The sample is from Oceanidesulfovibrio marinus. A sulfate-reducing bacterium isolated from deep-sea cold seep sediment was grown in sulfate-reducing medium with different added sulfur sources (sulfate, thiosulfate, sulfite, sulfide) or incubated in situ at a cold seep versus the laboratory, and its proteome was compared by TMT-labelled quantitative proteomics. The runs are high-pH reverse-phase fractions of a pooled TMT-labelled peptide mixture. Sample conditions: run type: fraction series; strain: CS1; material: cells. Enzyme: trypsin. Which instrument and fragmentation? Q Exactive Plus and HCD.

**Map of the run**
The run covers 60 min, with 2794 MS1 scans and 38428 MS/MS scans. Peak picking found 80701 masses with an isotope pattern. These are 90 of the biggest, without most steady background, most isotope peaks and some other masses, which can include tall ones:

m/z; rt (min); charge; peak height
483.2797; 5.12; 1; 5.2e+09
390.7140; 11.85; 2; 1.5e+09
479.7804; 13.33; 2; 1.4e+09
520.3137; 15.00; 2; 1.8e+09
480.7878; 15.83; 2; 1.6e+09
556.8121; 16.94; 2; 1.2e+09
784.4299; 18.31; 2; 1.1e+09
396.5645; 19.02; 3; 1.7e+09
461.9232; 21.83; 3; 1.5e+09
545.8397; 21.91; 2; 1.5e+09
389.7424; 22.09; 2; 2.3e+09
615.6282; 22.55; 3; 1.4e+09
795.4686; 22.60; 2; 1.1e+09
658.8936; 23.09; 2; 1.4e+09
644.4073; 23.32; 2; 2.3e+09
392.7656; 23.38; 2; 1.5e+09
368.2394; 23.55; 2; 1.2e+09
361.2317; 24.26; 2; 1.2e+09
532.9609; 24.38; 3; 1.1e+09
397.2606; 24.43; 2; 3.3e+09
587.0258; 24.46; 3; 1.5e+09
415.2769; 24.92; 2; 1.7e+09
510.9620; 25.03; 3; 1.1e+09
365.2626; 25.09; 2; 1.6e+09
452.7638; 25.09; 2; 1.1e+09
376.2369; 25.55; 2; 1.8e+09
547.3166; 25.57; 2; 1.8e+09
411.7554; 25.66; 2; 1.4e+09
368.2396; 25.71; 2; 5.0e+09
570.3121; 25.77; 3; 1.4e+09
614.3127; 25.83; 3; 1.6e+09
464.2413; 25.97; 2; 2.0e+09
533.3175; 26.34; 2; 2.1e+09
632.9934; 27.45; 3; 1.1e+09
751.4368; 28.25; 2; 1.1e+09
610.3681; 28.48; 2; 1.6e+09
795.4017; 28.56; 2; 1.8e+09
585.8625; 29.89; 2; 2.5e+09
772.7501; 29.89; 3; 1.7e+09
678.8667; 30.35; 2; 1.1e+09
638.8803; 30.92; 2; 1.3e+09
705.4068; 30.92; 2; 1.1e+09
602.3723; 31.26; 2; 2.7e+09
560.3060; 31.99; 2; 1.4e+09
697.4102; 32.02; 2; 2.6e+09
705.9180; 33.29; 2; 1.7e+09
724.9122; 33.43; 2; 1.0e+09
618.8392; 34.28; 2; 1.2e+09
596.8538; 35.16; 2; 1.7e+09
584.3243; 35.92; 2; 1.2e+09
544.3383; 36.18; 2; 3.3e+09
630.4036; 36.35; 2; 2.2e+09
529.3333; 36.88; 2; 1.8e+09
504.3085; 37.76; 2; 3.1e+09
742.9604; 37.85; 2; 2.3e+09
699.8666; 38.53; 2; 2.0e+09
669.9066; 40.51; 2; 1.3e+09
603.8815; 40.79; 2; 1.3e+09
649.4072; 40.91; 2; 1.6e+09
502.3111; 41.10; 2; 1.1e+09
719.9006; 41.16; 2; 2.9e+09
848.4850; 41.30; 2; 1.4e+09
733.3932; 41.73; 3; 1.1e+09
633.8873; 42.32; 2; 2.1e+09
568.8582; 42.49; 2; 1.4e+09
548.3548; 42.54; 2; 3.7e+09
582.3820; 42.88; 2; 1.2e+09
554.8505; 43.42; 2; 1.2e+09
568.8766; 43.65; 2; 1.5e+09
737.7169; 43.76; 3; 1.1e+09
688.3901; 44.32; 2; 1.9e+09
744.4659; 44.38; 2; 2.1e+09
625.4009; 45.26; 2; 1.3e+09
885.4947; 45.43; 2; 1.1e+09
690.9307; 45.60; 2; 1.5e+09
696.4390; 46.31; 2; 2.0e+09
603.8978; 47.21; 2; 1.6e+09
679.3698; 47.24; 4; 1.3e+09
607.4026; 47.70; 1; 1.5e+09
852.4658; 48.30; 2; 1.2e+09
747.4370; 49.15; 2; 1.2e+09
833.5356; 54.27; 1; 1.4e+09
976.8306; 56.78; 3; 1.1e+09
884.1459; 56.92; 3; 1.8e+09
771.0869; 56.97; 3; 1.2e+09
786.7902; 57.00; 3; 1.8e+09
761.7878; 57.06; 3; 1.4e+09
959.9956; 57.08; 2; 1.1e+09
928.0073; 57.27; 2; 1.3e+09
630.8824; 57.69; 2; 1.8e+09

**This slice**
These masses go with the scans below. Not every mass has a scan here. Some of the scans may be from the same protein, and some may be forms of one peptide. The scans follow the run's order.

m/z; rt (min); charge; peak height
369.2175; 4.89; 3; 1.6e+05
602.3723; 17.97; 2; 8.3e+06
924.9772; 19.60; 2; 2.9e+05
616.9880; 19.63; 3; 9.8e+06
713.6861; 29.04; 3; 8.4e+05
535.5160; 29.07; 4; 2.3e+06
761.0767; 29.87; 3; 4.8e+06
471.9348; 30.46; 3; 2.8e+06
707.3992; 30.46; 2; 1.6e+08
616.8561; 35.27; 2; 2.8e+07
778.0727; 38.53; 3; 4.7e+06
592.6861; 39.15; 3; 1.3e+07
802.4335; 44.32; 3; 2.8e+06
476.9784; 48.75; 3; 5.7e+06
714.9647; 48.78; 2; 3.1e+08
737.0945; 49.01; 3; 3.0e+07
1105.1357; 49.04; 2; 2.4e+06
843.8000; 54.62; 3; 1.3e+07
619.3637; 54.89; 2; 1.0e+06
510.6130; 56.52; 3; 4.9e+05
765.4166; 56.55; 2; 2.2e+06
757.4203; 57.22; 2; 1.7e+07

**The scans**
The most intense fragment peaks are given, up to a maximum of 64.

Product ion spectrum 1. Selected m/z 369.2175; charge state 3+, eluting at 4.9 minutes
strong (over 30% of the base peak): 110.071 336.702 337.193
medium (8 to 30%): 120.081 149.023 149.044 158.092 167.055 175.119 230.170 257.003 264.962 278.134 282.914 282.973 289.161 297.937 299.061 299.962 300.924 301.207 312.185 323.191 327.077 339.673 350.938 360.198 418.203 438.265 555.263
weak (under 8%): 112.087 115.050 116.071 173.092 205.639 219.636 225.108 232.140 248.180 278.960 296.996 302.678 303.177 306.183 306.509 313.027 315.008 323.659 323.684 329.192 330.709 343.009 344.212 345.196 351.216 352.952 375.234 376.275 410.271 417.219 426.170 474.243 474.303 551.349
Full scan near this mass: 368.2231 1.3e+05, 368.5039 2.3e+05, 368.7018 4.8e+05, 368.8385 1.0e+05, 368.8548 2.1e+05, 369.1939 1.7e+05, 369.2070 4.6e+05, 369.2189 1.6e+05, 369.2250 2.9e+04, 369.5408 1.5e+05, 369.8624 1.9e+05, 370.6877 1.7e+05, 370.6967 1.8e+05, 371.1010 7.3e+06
Peptide call: [+229.1629]-HAGHVVTR
Confidence: 90%
From: DNA-binding response regulator (DQK91_11650, A0A6P1ZIN5)
Peak identities: [(175.119, "y1"), (375.234, "y3"), (474.303, "y4"), (306.183, "y5++"), (438.265, "b2"), (219.636, "b2++"), (158.092, "y1-NH3"), (410.271, "a2"), (110.071, "imm(H)"), (112.087, "imm(R-NH3)"), (230.170, "tag ion")]

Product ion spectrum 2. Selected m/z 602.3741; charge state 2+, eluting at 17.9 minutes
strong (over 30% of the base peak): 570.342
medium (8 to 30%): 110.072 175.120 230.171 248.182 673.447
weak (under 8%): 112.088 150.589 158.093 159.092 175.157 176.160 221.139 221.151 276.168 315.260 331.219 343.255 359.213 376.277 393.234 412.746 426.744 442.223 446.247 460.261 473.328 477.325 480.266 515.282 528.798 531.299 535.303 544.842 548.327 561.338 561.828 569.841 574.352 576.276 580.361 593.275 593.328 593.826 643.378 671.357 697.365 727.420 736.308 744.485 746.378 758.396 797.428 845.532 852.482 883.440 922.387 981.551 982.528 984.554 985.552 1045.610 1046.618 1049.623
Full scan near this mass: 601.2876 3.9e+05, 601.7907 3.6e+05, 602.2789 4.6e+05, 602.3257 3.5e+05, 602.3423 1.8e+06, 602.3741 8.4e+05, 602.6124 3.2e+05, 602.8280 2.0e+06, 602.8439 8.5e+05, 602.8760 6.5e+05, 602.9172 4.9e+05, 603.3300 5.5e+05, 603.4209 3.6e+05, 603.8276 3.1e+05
Peptide call: [+229.1629]-ETAPVTK[+229.1629]
Confidence: 90%
From: DNA-binding response regulator (DQK91_11650, A0A6P1ZIN5)
Peak identities: [(376.277, "y1"), (477.325, "y2"), (673.447, "y4"), (744.485, "y5"), (845.532, "y6"), (359.213, "b1"), (460.261, "b2"), (531.299, "b3"), (727.420, "b5"), (331.219, "a1"), (230.171, "tag ion")]

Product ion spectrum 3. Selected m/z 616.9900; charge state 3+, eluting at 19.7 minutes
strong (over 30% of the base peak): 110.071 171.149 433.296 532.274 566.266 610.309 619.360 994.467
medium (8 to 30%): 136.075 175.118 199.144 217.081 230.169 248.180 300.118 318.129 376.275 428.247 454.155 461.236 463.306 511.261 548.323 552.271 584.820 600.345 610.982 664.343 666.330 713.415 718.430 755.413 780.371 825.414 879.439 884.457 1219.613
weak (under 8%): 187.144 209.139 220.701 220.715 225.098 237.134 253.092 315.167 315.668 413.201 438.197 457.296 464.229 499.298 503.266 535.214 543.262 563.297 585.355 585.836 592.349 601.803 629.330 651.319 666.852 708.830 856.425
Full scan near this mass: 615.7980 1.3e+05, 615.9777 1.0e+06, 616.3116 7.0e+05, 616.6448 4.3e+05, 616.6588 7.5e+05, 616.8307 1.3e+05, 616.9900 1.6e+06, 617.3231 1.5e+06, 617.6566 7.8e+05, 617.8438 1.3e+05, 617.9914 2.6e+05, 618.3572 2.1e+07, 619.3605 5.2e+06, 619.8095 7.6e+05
Peptide call: [+229.1629]-ESGYNVDHVADGK[+229.1629]
Confidence: 99%
From: DNA-binding response regulator (DQK91_11650, A0A6P1ZIN5)
Peak identities: [(376.275, "y1"), (433.296, "y2"), (548.323, "y3"), (619.360, "y4"), (718.430, "y5"), (428.247, "y6++"), (503.266, "b3"), (666.330, "b4"), (780.371, "b5"), (879.439, "b6"), (994.467, "b7"), (566.266, "b8++"), (651.319, "b10++"), (708.830, "b11++"), (610.982, "parent-H2O+++"), (209.139, "internal-HV-CO"), (225.098, "internal-DH-CO"), (237.134, "internal-HV"), (253.092, "internal-DH"), (110.071, "imm(H)"), (136.075, "imm(Y)"), (230.169, "tag ion")]

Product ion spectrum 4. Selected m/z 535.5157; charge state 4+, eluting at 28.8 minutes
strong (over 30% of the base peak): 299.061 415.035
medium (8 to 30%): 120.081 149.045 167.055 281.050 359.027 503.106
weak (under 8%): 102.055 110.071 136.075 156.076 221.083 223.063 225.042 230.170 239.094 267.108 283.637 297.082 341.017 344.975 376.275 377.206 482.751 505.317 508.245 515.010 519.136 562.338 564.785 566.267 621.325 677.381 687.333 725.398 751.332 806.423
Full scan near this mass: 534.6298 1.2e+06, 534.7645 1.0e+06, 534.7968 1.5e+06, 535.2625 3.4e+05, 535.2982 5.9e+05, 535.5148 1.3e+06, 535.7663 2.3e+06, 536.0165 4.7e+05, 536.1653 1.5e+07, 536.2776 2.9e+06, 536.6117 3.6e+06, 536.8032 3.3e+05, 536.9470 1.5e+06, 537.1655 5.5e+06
Peptide call: [+229.1629]-M[+15.9949]MQDFIHEHYGEK[+229.1629]
Confidence: 85%
Other candidates: [+229.1629]-MM[+15.9949]QDFIHEHYGEK[+229.1629] (confidence 5%)
The doubt is over which residue is modified.
From: Chemotaxis protein (E8L03_04815, A0ABX6NDN5)
Peak identities for the leading candidate: [(376.275, "y1"), (505.317, "y2"), (562.338, "y3"), (725.398, "y4"), (564.785, "y7++"), (621.325, "y8++"), (377.206, "b1"), (508.245, "b2"), (751.332, "b4"), (687.333, "b4-CH4SO"), (102.055, "imm(E)"), (110.071, "imm(H)"), (120.081, "imm(F)"), (136.075, "imm(Y)"), (230.170, "tag ion")]

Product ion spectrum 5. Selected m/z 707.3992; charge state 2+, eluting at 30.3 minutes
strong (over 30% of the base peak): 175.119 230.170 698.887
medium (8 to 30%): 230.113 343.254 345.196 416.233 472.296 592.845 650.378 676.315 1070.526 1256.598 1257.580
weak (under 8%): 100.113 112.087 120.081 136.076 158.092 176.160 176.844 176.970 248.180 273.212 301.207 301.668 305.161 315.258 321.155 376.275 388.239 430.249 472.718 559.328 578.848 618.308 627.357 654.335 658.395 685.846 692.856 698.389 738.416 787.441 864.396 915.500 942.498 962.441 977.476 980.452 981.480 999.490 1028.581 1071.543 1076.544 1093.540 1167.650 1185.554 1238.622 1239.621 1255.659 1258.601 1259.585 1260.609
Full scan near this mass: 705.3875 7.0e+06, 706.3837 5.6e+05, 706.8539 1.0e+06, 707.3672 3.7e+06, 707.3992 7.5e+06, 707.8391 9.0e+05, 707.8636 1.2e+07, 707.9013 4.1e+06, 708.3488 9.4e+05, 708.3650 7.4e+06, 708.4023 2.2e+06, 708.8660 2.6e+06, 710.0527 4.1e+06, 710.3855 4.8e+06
Peptide call: [+229.1629]-LESVEQIRPN
Confidence: 99%
From: Tol-pal system protein YbgF (ygbF, A0A6P1ZIG2)
Peak identities: [(230.113, "y2"), (627.357, "y5"), (942.498, "y8"), (1071.543, "y9"), (343.254, "b1"), (472.296, "b2"), (559.328, "b3"), (658.395, "b4"), (787.441, "b5"), (915.500, "b6"), (1028.581, "b7"), (592.845, "b8++"), (1167.650, "b8-NH3"), (315.258, "a1"), (698.389, "parent-H2O++"), (698.887, "parent-NH3++"), (112.087, "imm(R-NH3)"), (230.170, "tag ion")]

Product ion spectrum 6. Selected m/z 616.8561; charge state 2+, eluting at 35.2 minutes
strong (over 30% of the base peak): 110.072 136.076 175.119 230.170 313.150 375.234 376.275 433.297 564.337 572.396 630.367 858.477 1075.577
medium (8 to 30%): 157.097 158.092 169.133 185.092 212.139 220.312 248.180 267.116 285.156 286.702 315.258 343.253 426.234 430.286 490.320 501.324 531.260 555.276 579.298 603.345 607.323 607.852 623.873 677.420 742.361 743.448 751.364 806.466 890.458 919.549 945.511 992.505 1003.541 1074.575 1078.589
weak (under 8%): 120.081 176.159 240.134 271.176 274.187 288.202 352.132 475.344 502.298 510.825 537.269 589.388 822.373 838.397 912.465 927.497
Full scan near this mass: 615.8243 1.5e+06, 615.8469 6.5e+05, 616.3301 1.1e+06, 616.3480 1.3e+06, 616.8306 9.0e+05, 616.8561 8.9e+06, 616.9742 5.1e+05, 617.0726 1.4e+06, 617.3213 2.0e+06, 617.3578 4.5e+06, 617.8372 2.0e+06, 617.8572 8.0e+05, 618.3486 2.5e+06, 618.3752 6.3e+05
Peptide call: [+229.1629]-LSAELDSIR
Confidence: 99%
From: Tol-pal system protein YbgF (ygbF, A0A6P1ZIG2)
Peak identities: [(175.119, "y1"), (288.202, "y2"), (375.234, "y3"), (603.345, "y5"), (890.458, "y8"), (343.253, "b1"), (430.286, "b2"), (501.324, "b3"), (630.367, "b4"), (743.448, "b5"), (858.477, "b6"), (945.511, "b7"), (158.092, "y1-NH3"), (271.176, "y2-NH3"), (927.497, "b7-H2O"), (315.258, "a1"), (607.852, "parent-H2O++"), (230.170, "tag ion")]

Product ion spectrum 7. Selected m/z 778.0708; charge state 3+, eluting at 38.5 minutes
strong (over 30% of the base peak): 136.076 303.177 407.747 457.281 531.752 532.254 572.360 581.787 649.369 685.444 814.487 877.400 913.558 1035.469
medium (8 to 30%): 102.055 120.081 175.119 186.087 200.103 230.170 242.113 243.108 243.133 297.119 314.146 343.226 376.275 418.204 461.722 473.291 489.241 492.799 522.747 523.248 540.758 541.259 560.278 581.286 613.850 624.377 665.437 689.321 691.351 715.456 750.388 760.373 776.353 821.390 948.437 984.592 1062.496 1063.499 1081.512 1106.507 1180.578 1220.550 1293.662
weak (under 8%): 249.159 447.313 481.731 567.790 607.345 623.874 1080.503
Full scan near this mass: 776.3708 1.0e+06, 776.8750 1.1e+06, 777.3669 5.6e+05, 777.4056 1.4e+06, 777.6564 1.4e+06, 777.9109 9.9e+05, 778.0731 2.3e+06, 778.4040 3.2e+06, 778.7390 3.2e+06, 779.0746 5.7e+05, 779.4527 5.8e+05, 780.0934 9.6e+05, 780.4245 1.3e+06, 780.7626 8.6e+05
Peptide call: [+229.1629]-AATVLEVAQNASATSEAADGAR
Confidence: 99%
From: Chemotaxis protein (E8L03_04815, A0ABX6NDN5)
Peak identities: [(175.119, "y1"), (303.177, "y3"), (418.204, "y4"), (489.241, "y5"), (560.278, "y6"), (689.321, "y7"), (776.353, "y8"), (877.400, "y9"), (948.437, "y10"), (1035.469, "y11"), (1106.507, "y12"), (1220.550, "y13"), (473.291, "b3"), (572.360, "b4"), (685.444, "b5"), (814.487, "b6"), (913.558, "b7"), (984.592, "b8"), (186.087, "internal-NA"), (200.103, "internal-AQ"), (243.108, "internal-QN"), (243.133, "internal-LE"), (314.146, "internal-AQN"), (102.055, "imm(E)"), (230.170, "tag ion")]

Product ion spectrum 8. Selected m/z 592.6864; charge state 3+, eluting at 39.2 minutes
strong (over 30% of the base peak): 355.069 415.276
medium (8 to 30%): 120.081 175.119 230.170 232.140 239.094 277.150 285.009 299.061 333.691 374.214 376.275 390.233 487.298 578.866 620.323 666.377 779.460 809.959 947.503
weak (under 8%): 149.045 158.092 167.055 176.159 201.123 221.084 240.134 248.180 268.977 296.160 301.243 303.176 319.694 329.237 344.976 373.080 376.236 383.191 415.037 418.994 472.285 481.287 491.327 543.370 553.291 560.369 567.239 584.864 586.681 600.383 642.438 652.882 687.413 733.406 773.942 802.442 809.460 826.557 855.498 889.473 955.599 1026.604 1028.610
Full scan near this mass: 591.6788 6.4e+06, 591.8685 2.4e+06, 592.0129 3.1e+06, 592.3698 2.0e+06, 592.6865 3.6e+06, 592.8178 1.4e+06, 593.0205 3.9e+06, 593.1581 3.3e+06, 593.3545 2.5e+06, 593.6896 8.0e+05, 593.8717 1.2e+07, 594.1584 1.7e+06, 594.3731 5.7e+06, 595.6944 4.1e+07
Peptide call: [+229.1629]-GFADLVDK[+229.1629]PISR
Confidence: 90%
From: Chemotaxis protein (E8L03_04815, A0ABX6NDN5)
Peak identities: [(175.119, "y1"), (472.285, "y4"), (415.276, "y5++"), (578.866, "y8++"), (620.323, "b4"), (733.406, "b5"), (947.503, "b7"), (652.882, "b8++"), (158.092, "y1-NH3"), (1026.604, "y7-NH3"), (586.681, "parent-H2O+++"), (120.081, "imm(F)"), (230.170, "tag ion")]

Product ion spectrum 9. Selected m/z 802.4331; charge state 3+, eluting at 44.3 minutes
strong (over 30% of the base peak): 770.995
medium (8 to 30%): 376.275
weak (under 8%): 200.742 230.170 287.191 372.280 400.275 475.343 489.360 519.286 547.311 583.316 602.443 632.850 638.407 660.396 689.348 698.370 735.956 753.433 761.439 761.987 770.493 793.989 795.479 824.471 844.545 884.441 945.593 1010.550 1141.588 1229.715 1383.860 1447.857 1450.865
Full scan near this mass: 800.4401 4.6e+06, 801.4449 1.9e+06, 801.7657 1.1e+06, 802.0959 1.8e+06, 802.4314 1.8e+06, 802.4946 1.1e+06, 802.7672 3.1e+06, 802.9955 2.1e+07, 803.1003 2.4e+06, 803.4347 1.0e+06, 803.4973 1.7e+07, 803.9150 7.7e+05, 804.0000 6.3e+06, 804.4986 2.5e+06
Peptide call: [+229.1629]-ARNYETAQVMWADYVK[+229.1629] as its M+2 isotope
Confidence: 85%
From: Tol-pal system protein YbgF (ygbF, A0A6P1ZIG2)
Peak identities: [(376.275, "y1"), (475.343, "y2"), (638.407, "y3"), (753.433, "y4"), (824.471, "y5"), (1010.550, "y6"), (1141.588, "y7"), (230.170, "tag ion")]

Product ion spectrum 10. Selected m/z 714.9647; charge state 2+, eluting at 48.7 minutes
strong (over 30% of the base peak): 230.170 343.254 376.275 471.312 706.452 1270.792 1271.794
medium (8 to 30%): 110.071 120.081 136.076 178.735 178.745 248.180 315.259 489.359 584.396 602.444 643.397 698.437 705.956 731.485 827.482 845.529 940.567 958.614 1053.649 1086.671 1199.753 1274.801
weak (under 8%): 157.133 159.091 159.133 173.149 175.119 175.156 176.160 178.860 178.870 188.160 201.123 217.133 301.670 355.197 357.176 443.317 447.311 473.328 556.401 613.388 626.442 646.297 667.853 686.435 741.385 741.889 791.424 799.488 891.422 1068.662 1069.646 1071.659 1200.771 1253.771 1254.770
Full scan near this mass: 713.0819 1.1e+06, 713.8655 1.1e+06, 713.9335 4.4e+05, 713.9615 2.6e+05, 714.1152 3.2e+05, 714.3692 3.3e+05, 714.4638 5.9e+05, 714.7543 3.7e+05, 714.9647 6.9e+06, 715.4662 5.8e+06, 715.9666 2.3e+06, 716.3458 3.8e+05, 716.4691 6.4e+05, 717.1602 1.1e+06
Peptide call: [+229.1629]-LQLNELIK[+229.1629]
Confidence: 99%
From: Tol-pal system protein YbgF (ygbF, A0A6P1ZIG2)
Peak identities: [(376.275, "y1"), (489.359, "y2"), (602.444, "y3"), (731.485, "y4"), (845.529, "y5"), (958.614, "y6"), (1086.671, "y7"), (343.254, "b1"), (471.312, "b2"), (584.396, "b3"), (698.437, "b4"), (827.482, "b5"), (940.567, "b6"), (1053.649, "b7"), (1068.662, "y7-H2O"), (1069.646, "y7-NH3"), (315.259, "a1"), (443.317, "a2"), (556.401, "a3"), (799.488, "a5"), (705.956, "parent-H2O++"), (706.452, "parent-NH3++"), (357.176, "internal-LNE"), (230.170, "tag ion")]

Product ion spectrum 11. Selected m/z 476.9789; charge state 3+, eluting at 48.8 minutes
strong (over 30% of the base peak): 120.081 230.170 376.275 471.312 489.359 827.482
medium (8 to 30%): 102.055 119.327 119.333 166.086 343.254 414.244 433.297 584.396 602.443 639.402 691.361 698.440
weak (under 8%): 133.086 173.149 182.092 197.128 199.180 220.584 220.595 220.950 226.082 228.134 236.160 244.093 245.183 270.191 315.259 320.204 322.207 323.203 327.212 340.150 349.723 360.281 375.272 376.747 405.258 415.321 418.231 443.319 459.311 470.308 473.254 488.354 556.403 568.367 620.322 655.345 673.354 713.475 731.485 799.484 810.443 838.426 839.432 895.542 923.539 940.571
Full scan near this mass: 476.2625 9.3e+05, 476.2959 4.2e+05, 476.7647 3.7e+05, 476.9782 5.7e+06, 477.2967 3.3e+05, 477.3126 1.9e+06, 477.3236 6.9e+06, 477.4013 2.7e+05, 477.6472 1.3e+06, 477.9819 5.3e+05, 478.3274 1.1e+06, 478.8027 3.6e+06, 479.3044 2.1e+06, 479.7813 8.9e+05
Same neutral mass as scan 10, in a different charge state and at about the same time. The peaks in common include scan 10's b3, b4, b5, b6, y1, y2, y3 and y4.
Peptide call: [+229.1629]-LQLNELIK[+229.1629]
Confidence: 99%
From: Tol-pal system protein YbgF (ygbF, A0A6P1ZIG2)
Peak identities: [(376.275, "y1"), (489.359, "y2"), (245.183, "y2++"), (602.443, "y3"), (731.485, "y4"), (343.254, "b1"), (471.312, "b2"), (584.396, "b3"), (698.440, "b4"), (827.482, "b5"), (940.571, "b6"), (713.475, "y4-H2O"), (923.539, "b6-NH3"), (315.259, "a1"), (443.319, "a2"), (556.403, "a3"), (799.484, "a5"), (226.082, "internal-NE-H2O"), (228.134, "internal-LN"), (244.093, "internal-NE"), (102.055, "imm(E)"), (230.170, "tag ion")]

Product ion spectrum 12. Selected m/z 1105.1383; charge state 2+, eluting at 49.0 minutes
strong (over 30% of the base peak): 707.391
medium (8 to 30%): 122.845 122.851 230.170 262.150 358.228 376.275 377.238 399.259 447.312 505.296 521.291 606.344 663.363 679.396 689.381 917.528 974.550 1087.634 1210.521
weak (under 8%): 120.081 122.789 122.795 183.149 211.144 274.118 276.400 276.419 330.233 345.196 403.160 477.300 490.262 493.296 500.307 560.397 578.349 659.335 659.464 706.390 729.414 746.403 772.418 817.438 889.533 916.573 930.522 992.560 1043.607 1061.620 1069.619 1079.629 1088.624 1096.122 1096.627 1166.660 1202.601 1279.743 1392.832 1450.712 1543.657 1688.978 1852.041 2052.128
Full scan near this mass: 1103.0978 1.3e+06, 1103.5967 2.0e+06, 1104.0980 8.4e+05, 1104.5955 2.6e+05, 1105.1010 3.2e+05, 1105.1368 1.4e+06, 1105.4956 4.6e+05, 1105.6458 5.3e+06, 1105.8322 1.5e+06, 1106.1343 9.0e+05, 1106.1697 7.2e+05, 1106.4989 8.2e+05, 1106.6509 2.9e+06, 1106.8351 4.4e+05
Peptide call: [+229.1629]-QYPQAILSYQEVIAK[+229.1629]
Confidence: 99%
From: Tol-pal system protein YbgF (ygbF, A0A6P1ZIG2)
Peak identities: [(376.275, "y1"), (447.312, "y2"), (560.397, "y3"), (659.464, "y4"), (916.573, "y6"), (1079.629, "y7"), (1166.660, "y8"), (1279.743, "y9"), (1392.832, "y10"), (1688.978, "y13"), (1852.041, "y14"), (358.228, "b1"), (521.291, "b2"), (746.403, "b4"), (817.438, "b5"), (930.522, "b6"), (1043.607, "b7"), (1061.620, "y7-H2O"), (330.233, "a1"), (493.296, "a2"), (1096.122, "parent-H2O++"), (1096.627, "parent-NH3++"), (230.170, "tag ion")]

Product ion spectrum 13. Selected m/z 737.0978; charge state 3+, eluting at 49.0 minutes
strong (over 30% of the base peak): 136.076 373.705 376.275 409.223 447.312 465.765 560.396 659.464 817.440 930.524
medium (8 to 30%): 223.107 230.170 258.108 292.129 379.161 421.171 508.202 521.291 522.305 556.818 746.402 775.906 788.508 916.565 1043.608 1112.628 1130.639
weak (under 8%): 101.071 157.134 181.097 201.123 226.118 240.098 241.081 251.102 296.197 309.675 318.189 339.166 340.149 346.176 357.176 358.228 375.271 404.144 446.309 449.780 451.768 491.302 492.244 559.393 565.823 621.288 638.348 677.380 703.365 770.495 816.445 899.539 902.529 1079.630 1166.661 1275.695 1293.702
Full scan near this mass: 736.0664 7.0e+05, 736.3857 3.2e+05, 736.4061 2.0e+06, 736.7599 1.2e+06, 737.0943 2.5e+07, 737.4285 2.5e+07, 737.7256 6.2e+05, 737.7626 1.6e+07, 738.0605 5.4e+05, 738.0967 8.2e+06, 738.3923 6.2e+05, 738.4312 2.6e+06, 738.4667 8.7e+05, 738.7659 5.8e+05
Same neutral mass as scan 12, in a different charge state and at about the same time. Shared peaks include scan 12's b7, y1, y2, y3, y4, y6, y7 and y8.
Peptide call: [+229.1629]-QYPQAILSYQEVIAK[+229.1629]
Confidence: 90%
From: Tol-pal system protein YbgF (ygbF, A0A6P1ZIG2)
Peak identities: [(376.275, "y1"), (447.312, "y2"), (560.396, "y3"), (659.464, "y4"), (788.508, "y5"), (916.565, "y6"), (1079.630, "y7"), (1166.661, "y8"), (358.228, "b1"), (521.291, "b2"), (746.402, "b4"), (817.440, "b5"), (930.524, "b6"), (1043.608, "b7"), (1130.639, "b8"), (1293.702, "b9"), (770.495, "y5-H2O"), (899.539, "y6-NH3"), (449.780, "y6-H2O++"), (1112.628, "b8-H2O"), (1275.695, "b9-H2O"), (902.529, "a6"), (201.123, "internal-LS"), (223.107, "internal-SY-CO"), (226.118, "internal-PQ"), (240.098, "internal-QE-H2O"), (251.102, "internal-SY"), (258.108, "internal-QE"), (292.129, "internal-YQ"), (339.166, "internal-QEV-H2O"), (357.176, "internal-QEV"), (379.161, "internal-SYQ"), (421.171, "internal-YQE"), (492.244, "internal-LSYQ"), (508.202, "internal-SYQE"), (101.071, "imm(Q)"), (136.076, "imm(Y)"), (230.170, "tag ion")]

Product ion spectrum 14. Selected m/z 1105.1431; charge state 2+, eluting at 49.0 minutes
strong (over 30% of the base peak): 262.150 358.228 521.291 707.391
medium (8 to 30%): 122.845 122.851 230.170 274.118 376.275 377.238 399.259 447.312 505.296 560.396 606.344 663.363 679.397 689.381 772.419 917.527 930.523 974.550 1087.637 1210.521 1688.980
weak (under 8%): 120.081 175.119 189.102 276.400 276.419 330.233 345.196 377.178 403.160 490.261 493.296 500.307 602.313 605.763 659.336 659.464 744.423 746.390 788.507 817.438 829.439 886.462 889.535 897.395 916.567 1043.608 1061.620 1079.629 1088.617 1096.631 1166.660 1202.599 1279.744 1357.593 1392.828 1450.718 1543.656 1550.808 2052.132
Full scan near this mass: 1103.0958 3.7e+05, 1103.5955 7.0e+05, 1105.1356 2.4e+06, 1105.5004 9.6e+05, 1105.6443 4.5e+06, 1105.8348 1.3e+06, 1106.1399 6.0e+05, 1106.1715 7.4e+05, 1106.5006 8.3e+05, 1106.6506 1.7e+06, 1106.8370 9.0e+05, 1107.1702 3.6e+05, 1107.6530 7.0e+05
Same neutral mass as scan 13, in a different charge state and at about the same time. Recurring here: scan 13's y1, y2, y3, y4, y5, y6, y7 and y8.
Peptide call: [+229.1629]-QYPQAILSYQEVIAK[+229.1629]
Confidence: 90%
From: Tol-pal system protein YbgF (ygbF, A0A6P1ZIG2)
Peak identities: [(376.275, "y1"), (447.312, "y2"), (560.396, "y3"), (659.464, "y4"), (788.507, "y5"), (916.567, "y6"), (1079.629, "y7"), (1166.660, "y8"), (1279.744, "y9"), (1392.828, "y10"), (1688.980, "y13"), (358.228, "b1"), (521.291, "b2"), (817.438, "b5"), (930.523, "b6"), (1043.608, "b7"), (1550.808, "b11"), (1061.620, "y7-H2O"), (330.233, "a1"), (493.296, "a2"), (230.170, "tag ion")]

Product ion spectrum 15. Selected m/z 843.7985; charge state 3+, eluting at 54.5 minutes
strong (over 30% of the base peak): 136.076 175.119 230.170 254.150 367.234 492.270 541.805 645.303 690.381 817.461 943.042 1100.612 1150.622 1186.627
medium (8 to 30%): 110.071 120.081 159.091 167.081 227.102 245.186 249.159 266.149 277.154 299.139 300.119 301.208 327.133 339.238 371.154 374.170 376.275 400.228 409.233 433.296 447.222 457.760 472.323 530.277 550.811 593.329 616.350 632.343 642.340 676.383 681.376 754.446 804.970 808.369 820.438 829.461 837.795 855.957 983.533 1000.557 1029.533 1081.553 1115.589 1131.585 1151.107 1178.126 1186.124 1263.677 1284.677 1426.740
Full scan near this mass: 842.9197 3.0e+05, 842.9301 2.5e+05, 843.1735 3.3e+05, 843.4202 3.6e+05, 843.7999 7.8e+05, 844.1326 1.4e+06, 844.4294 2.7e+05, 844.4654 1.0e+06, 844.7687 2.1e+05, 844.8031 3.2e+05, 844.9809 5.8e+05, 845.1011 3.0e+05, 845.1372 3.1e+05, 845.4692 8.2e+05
Peptide call: [+229.1629]-AGGDDYLTK[+229.1629]PYAFAELLAR
Confidence: 99%
From: DNA-binding response regulator (DQK91_11650, A0A6P1ZIN5)
Peak identities: [(175.119, "y1"), (472.323, "y4"), (1150.622, "y10"), (754.446, "y11++"), (804.970, "y12++"), (943.042, "y14++"), (1000.557, "y15++"), (301.208, "b1"), (530.277, "b4"), (645.303, "b5"), (808.369, "b6"), (690.381, "b9++"), (820.438, "b11++"), (855.957, "b12++"), (1029.533, "b15++"), (1178.126, "b18++"), (681.376, "b9-H2O++"), (837.795, "parent-H2O+++"), (120.081, "imm(F)"), (136.076, "imm(Y)"), (230.170, "tag ion")]

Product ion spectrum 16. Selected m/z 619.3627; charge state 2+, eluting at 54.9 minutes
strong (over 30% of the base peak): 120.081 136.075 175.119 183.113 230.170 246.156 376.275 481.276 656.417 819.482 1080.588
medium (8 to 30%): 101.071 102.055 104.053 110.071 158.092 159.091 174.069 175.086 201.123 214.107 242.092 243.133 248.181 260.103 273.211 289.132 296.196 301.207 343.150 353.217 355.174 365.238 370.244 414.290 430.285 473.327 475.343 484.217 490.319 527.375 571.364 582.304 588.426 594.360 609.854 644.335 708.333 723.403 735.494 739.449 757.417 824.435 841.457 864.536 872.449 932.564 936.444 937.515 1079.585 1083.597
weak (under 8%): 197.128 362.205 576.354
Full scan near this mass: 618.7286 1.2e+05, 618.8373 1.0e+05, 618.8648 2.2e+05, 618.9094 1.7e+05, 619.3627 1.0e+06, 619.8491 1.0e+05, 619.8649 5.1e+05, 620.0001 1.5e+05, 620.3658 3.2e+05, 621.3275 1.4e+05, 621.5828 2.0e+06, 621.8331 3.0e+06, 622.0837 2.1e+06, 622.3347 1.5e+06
Peptide call: [+229.1629]-ALLEYLMR
Confidence: 99%
From: DNA-binding response regulator (DQK91_11650, A0A6P1ZIN5)
Peak identities: [(175.119, "y1"), (582.304, "y4"), (824.435, "y6"), (937.515, "y7"), (301.207, "b1"), (414.290, "b2"), (527.375, "b3"), (656.417, "b4"), (819.482, "b5"), (932.564, "b6"), (158.092, "y1-NH3"), (289.132, "y2-NH3"), (273.211, "a1"), (102.055, "imm(E)"), (104.053, "imm(M)"), (136.075, "imm(Y)"), (230.170, "tag ion")]

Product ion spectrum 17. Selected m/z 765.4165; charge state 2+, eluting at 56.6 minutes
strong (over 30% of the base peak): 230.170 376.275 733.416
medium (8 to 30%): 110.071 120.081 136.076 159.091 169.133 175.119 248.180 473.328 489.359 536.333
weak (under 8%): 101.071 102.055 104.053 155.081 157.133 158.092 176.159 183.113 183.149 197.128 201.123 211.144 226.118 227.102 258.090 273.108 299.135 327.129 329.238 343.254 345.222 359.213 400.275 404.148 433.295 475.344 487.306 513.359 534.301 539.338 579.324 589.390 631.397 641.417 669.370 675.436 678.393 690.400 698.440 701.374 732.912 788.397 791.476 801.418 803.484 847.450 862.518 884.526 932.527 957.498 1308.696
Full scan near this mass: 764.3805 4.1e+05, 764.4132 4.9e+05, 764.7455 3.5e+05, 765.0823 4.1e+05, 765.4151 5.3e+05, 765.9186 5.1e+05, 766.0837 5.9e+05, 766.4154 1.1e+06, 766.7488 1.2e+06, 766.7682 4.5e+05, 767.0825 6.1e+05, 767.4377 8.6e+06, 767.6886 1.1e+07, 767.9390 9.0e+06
Peptide call: [+229.1629]-EFALLEYLM[+15.9949]R
Confidence: 98%
From: DNA-binding response regulator (DQK91_11650, A0A6P1ZIN5)
Peak identities: [(175.119, "y1"), (359.213, "b1"), (690.400, "b4"), (803.484, "b5"), (932.527, "b6"), (158.092, "y1-NH3"), (534.301, "y4-CH4SO"), (733.416, "parent-CH4SO++"), (102.055, "imm(E)"), (104.053, "imm(M)"), (120.081, "imm(F)"), (136.076, "imm(Y)"), (230.170, "tag ion")]

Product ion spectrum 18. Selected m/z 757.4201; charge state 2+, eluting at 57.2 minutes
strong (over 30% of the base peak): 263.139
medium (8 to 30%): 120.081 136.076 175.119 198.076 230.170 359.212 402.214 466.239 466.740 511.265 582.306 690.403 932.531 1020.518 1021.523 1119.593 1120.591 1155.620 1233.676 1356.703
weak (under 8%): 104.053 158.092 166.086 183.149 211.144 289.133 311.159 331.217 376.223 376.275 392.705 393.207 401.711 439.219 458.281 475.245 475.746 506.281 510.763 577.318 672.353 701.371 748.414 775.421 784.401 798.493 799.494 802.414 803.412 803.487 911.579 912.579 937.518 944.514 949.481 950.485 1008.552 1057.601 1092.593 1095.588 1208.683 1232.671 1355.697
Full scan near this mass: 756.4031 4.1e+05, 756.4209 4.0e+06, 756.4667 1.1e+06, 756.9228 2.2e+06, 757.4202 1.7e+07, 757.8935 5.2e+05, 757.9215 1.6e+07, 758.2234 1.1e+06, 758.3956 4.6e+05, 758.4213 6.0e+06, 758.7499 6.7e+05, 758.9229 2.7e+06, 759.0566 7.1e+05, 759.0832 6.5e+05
Relative to scan 17, the neutral mass is about 15.99 Da lighter. Shared peaks include that scan's b1, b4, b5, b6 and y1.
Peptide call: [+229.1629]-EFALLEYLMR
Confidence: 99%
From: DNA-binding response regulator (DQK91_11650, A0A6P1ZIN5)
Peak identities: [(175.119, "y1"), (582.306, "y4"), (937.518, "y7"), (1008.552, "y8"), (1155.620, "y9"), (359.212, "b1"), (506.281, "b2"), (577.318, "b3"), (690.403, "b4"), (803.487, "b5"), (932.531, "b6"), (1095.588, "b7"), (1208.683, "b8"), (158.092, "y1-NH3"), (289.133, "y2-NH3"), (402.214, "y3-NH3"), (331.217, "a1"), (748.414, "parent-H2O++"), (104.053, "imm(M)"), (120.081, "imm(F)"), (136.076, "imm(Y)"), (230.170, "tag ion")]

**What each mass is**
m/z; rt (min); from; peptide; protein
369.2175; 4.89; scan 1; [+229.1629]-HAGHVVTR; DNA-binding response regulator (A0A6P1ZIN5)
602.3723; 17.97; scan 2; [+229.1629]-ETAPVTK[+229.1629]; DNA-binding response regulator (A0A6P1ZIN5)
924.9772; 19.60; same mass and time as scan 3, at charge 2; [+229.1629]-ESGYNVDHVADGK[+229.1629]; DNA-binding response regulator (A0A6P1ZIN5)
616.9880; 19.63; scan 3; [+229.1629]-ESGYNVDHVADGK[+229.1629]; DNA-binding response regulator (A0A6P1ZIN5)
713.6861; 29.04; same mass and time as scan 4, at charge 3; [+229.1629]-M[+15.9949]MQDFIHEHYGEK[+229.1629] (site uncertain); Chemotaxis protein (A0ABX6NDN5)
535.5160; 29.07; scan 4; [+229.1629]-M[+15.9949]MQDFIHEHYGEK[+229.1629] (site uncertain); Chemotaxis protein (A0ABX6NDN5)
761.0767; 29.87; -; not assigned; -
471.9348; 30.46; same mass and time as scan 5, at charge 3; [+229.1629]-LESVEQIRPN; ygbF
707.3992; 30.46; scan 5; [+229.1629]-LESVEQIRPN; ygbF
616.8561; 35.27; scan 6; [+229.1629]-LSAELDSIR; ygbF
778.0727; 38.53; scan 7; [+229.1629]-AATVLEVAQNASATSEAADGAR; Chemotaxis protein (A0ABX6NDN5)
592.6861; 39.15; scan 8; [+229.1629]-GFADLVDK[+229.1629]PISR; Chemotaxis protein (A0ABX6NDN5)
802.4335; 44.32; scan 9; [+229.1629]-ARNYETAQVMWADYVK[+229.1629] as its M+2 isotope; ygbF
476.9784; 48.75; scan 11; [+229.1629]-LQLNELIK[+229.1629]; ygbF
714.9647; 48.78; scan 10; [+229.1629]-LQLNELIK[+229.1629]; ygbF
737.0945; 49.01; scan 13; [+229.1629]-QYPQAILSYQEVIAK[+229.1629]; ygbF
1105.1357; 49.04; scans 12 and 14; [+229.1629]-QYPQAILSYQEVIAK[+229.1629]; ygbF
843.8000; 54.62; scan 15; [+229.1629]-AGGDDYLTK[+229.1629]PYAFAELLAR; DNA-binding response regulator (A0A6P1ZIN5)
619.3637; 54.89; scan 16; [+229.1629]-ALLEYLMR; DNA-binding response regulator (A0A6P1ZIN5)
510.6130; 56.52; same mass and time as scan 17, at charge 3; [+229.1629]-EFALLEYLM[+15.9949]R; DNA-binding response regulator (A0A6P1ZIN5)
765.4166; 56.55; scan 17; [+229.1629]-EFALLEYLM[+15.9949]R; DNA-binding response regulator (A0A6P1ZIN5)
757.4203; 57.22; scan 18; [+229.1629]-EFALLEYLMR; DNA-binding response regulator (A0A6P1ZIN5)

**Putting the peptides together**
- Scans 1, 2, 3, 15, 16, 17 and 18: 6 peptides of DNA-binding response regulator (DQK91_11650, A0A6P1ZIN5). These scans cover residues 22-34, 93-111, 121-127 and 155-172 of its 225 residues.
- Scans 4, 7 and 8: 3 peptides of Chemotaxis protein (E8L03_04815, A0ABX6NDN5). These scans cover residues 138-149, 277-298 and 531-543 of its 694 residues.
- Scans 5, 6, 9, 10, 11, 12, 13 and 14: 5 peptides of Tol-pal system protein YbgF (ygbF, A0A6P1ZIG2). These scans cover residues 41-50, 54-62, 163-178, 202-216 and 245-252 of its 271 residues.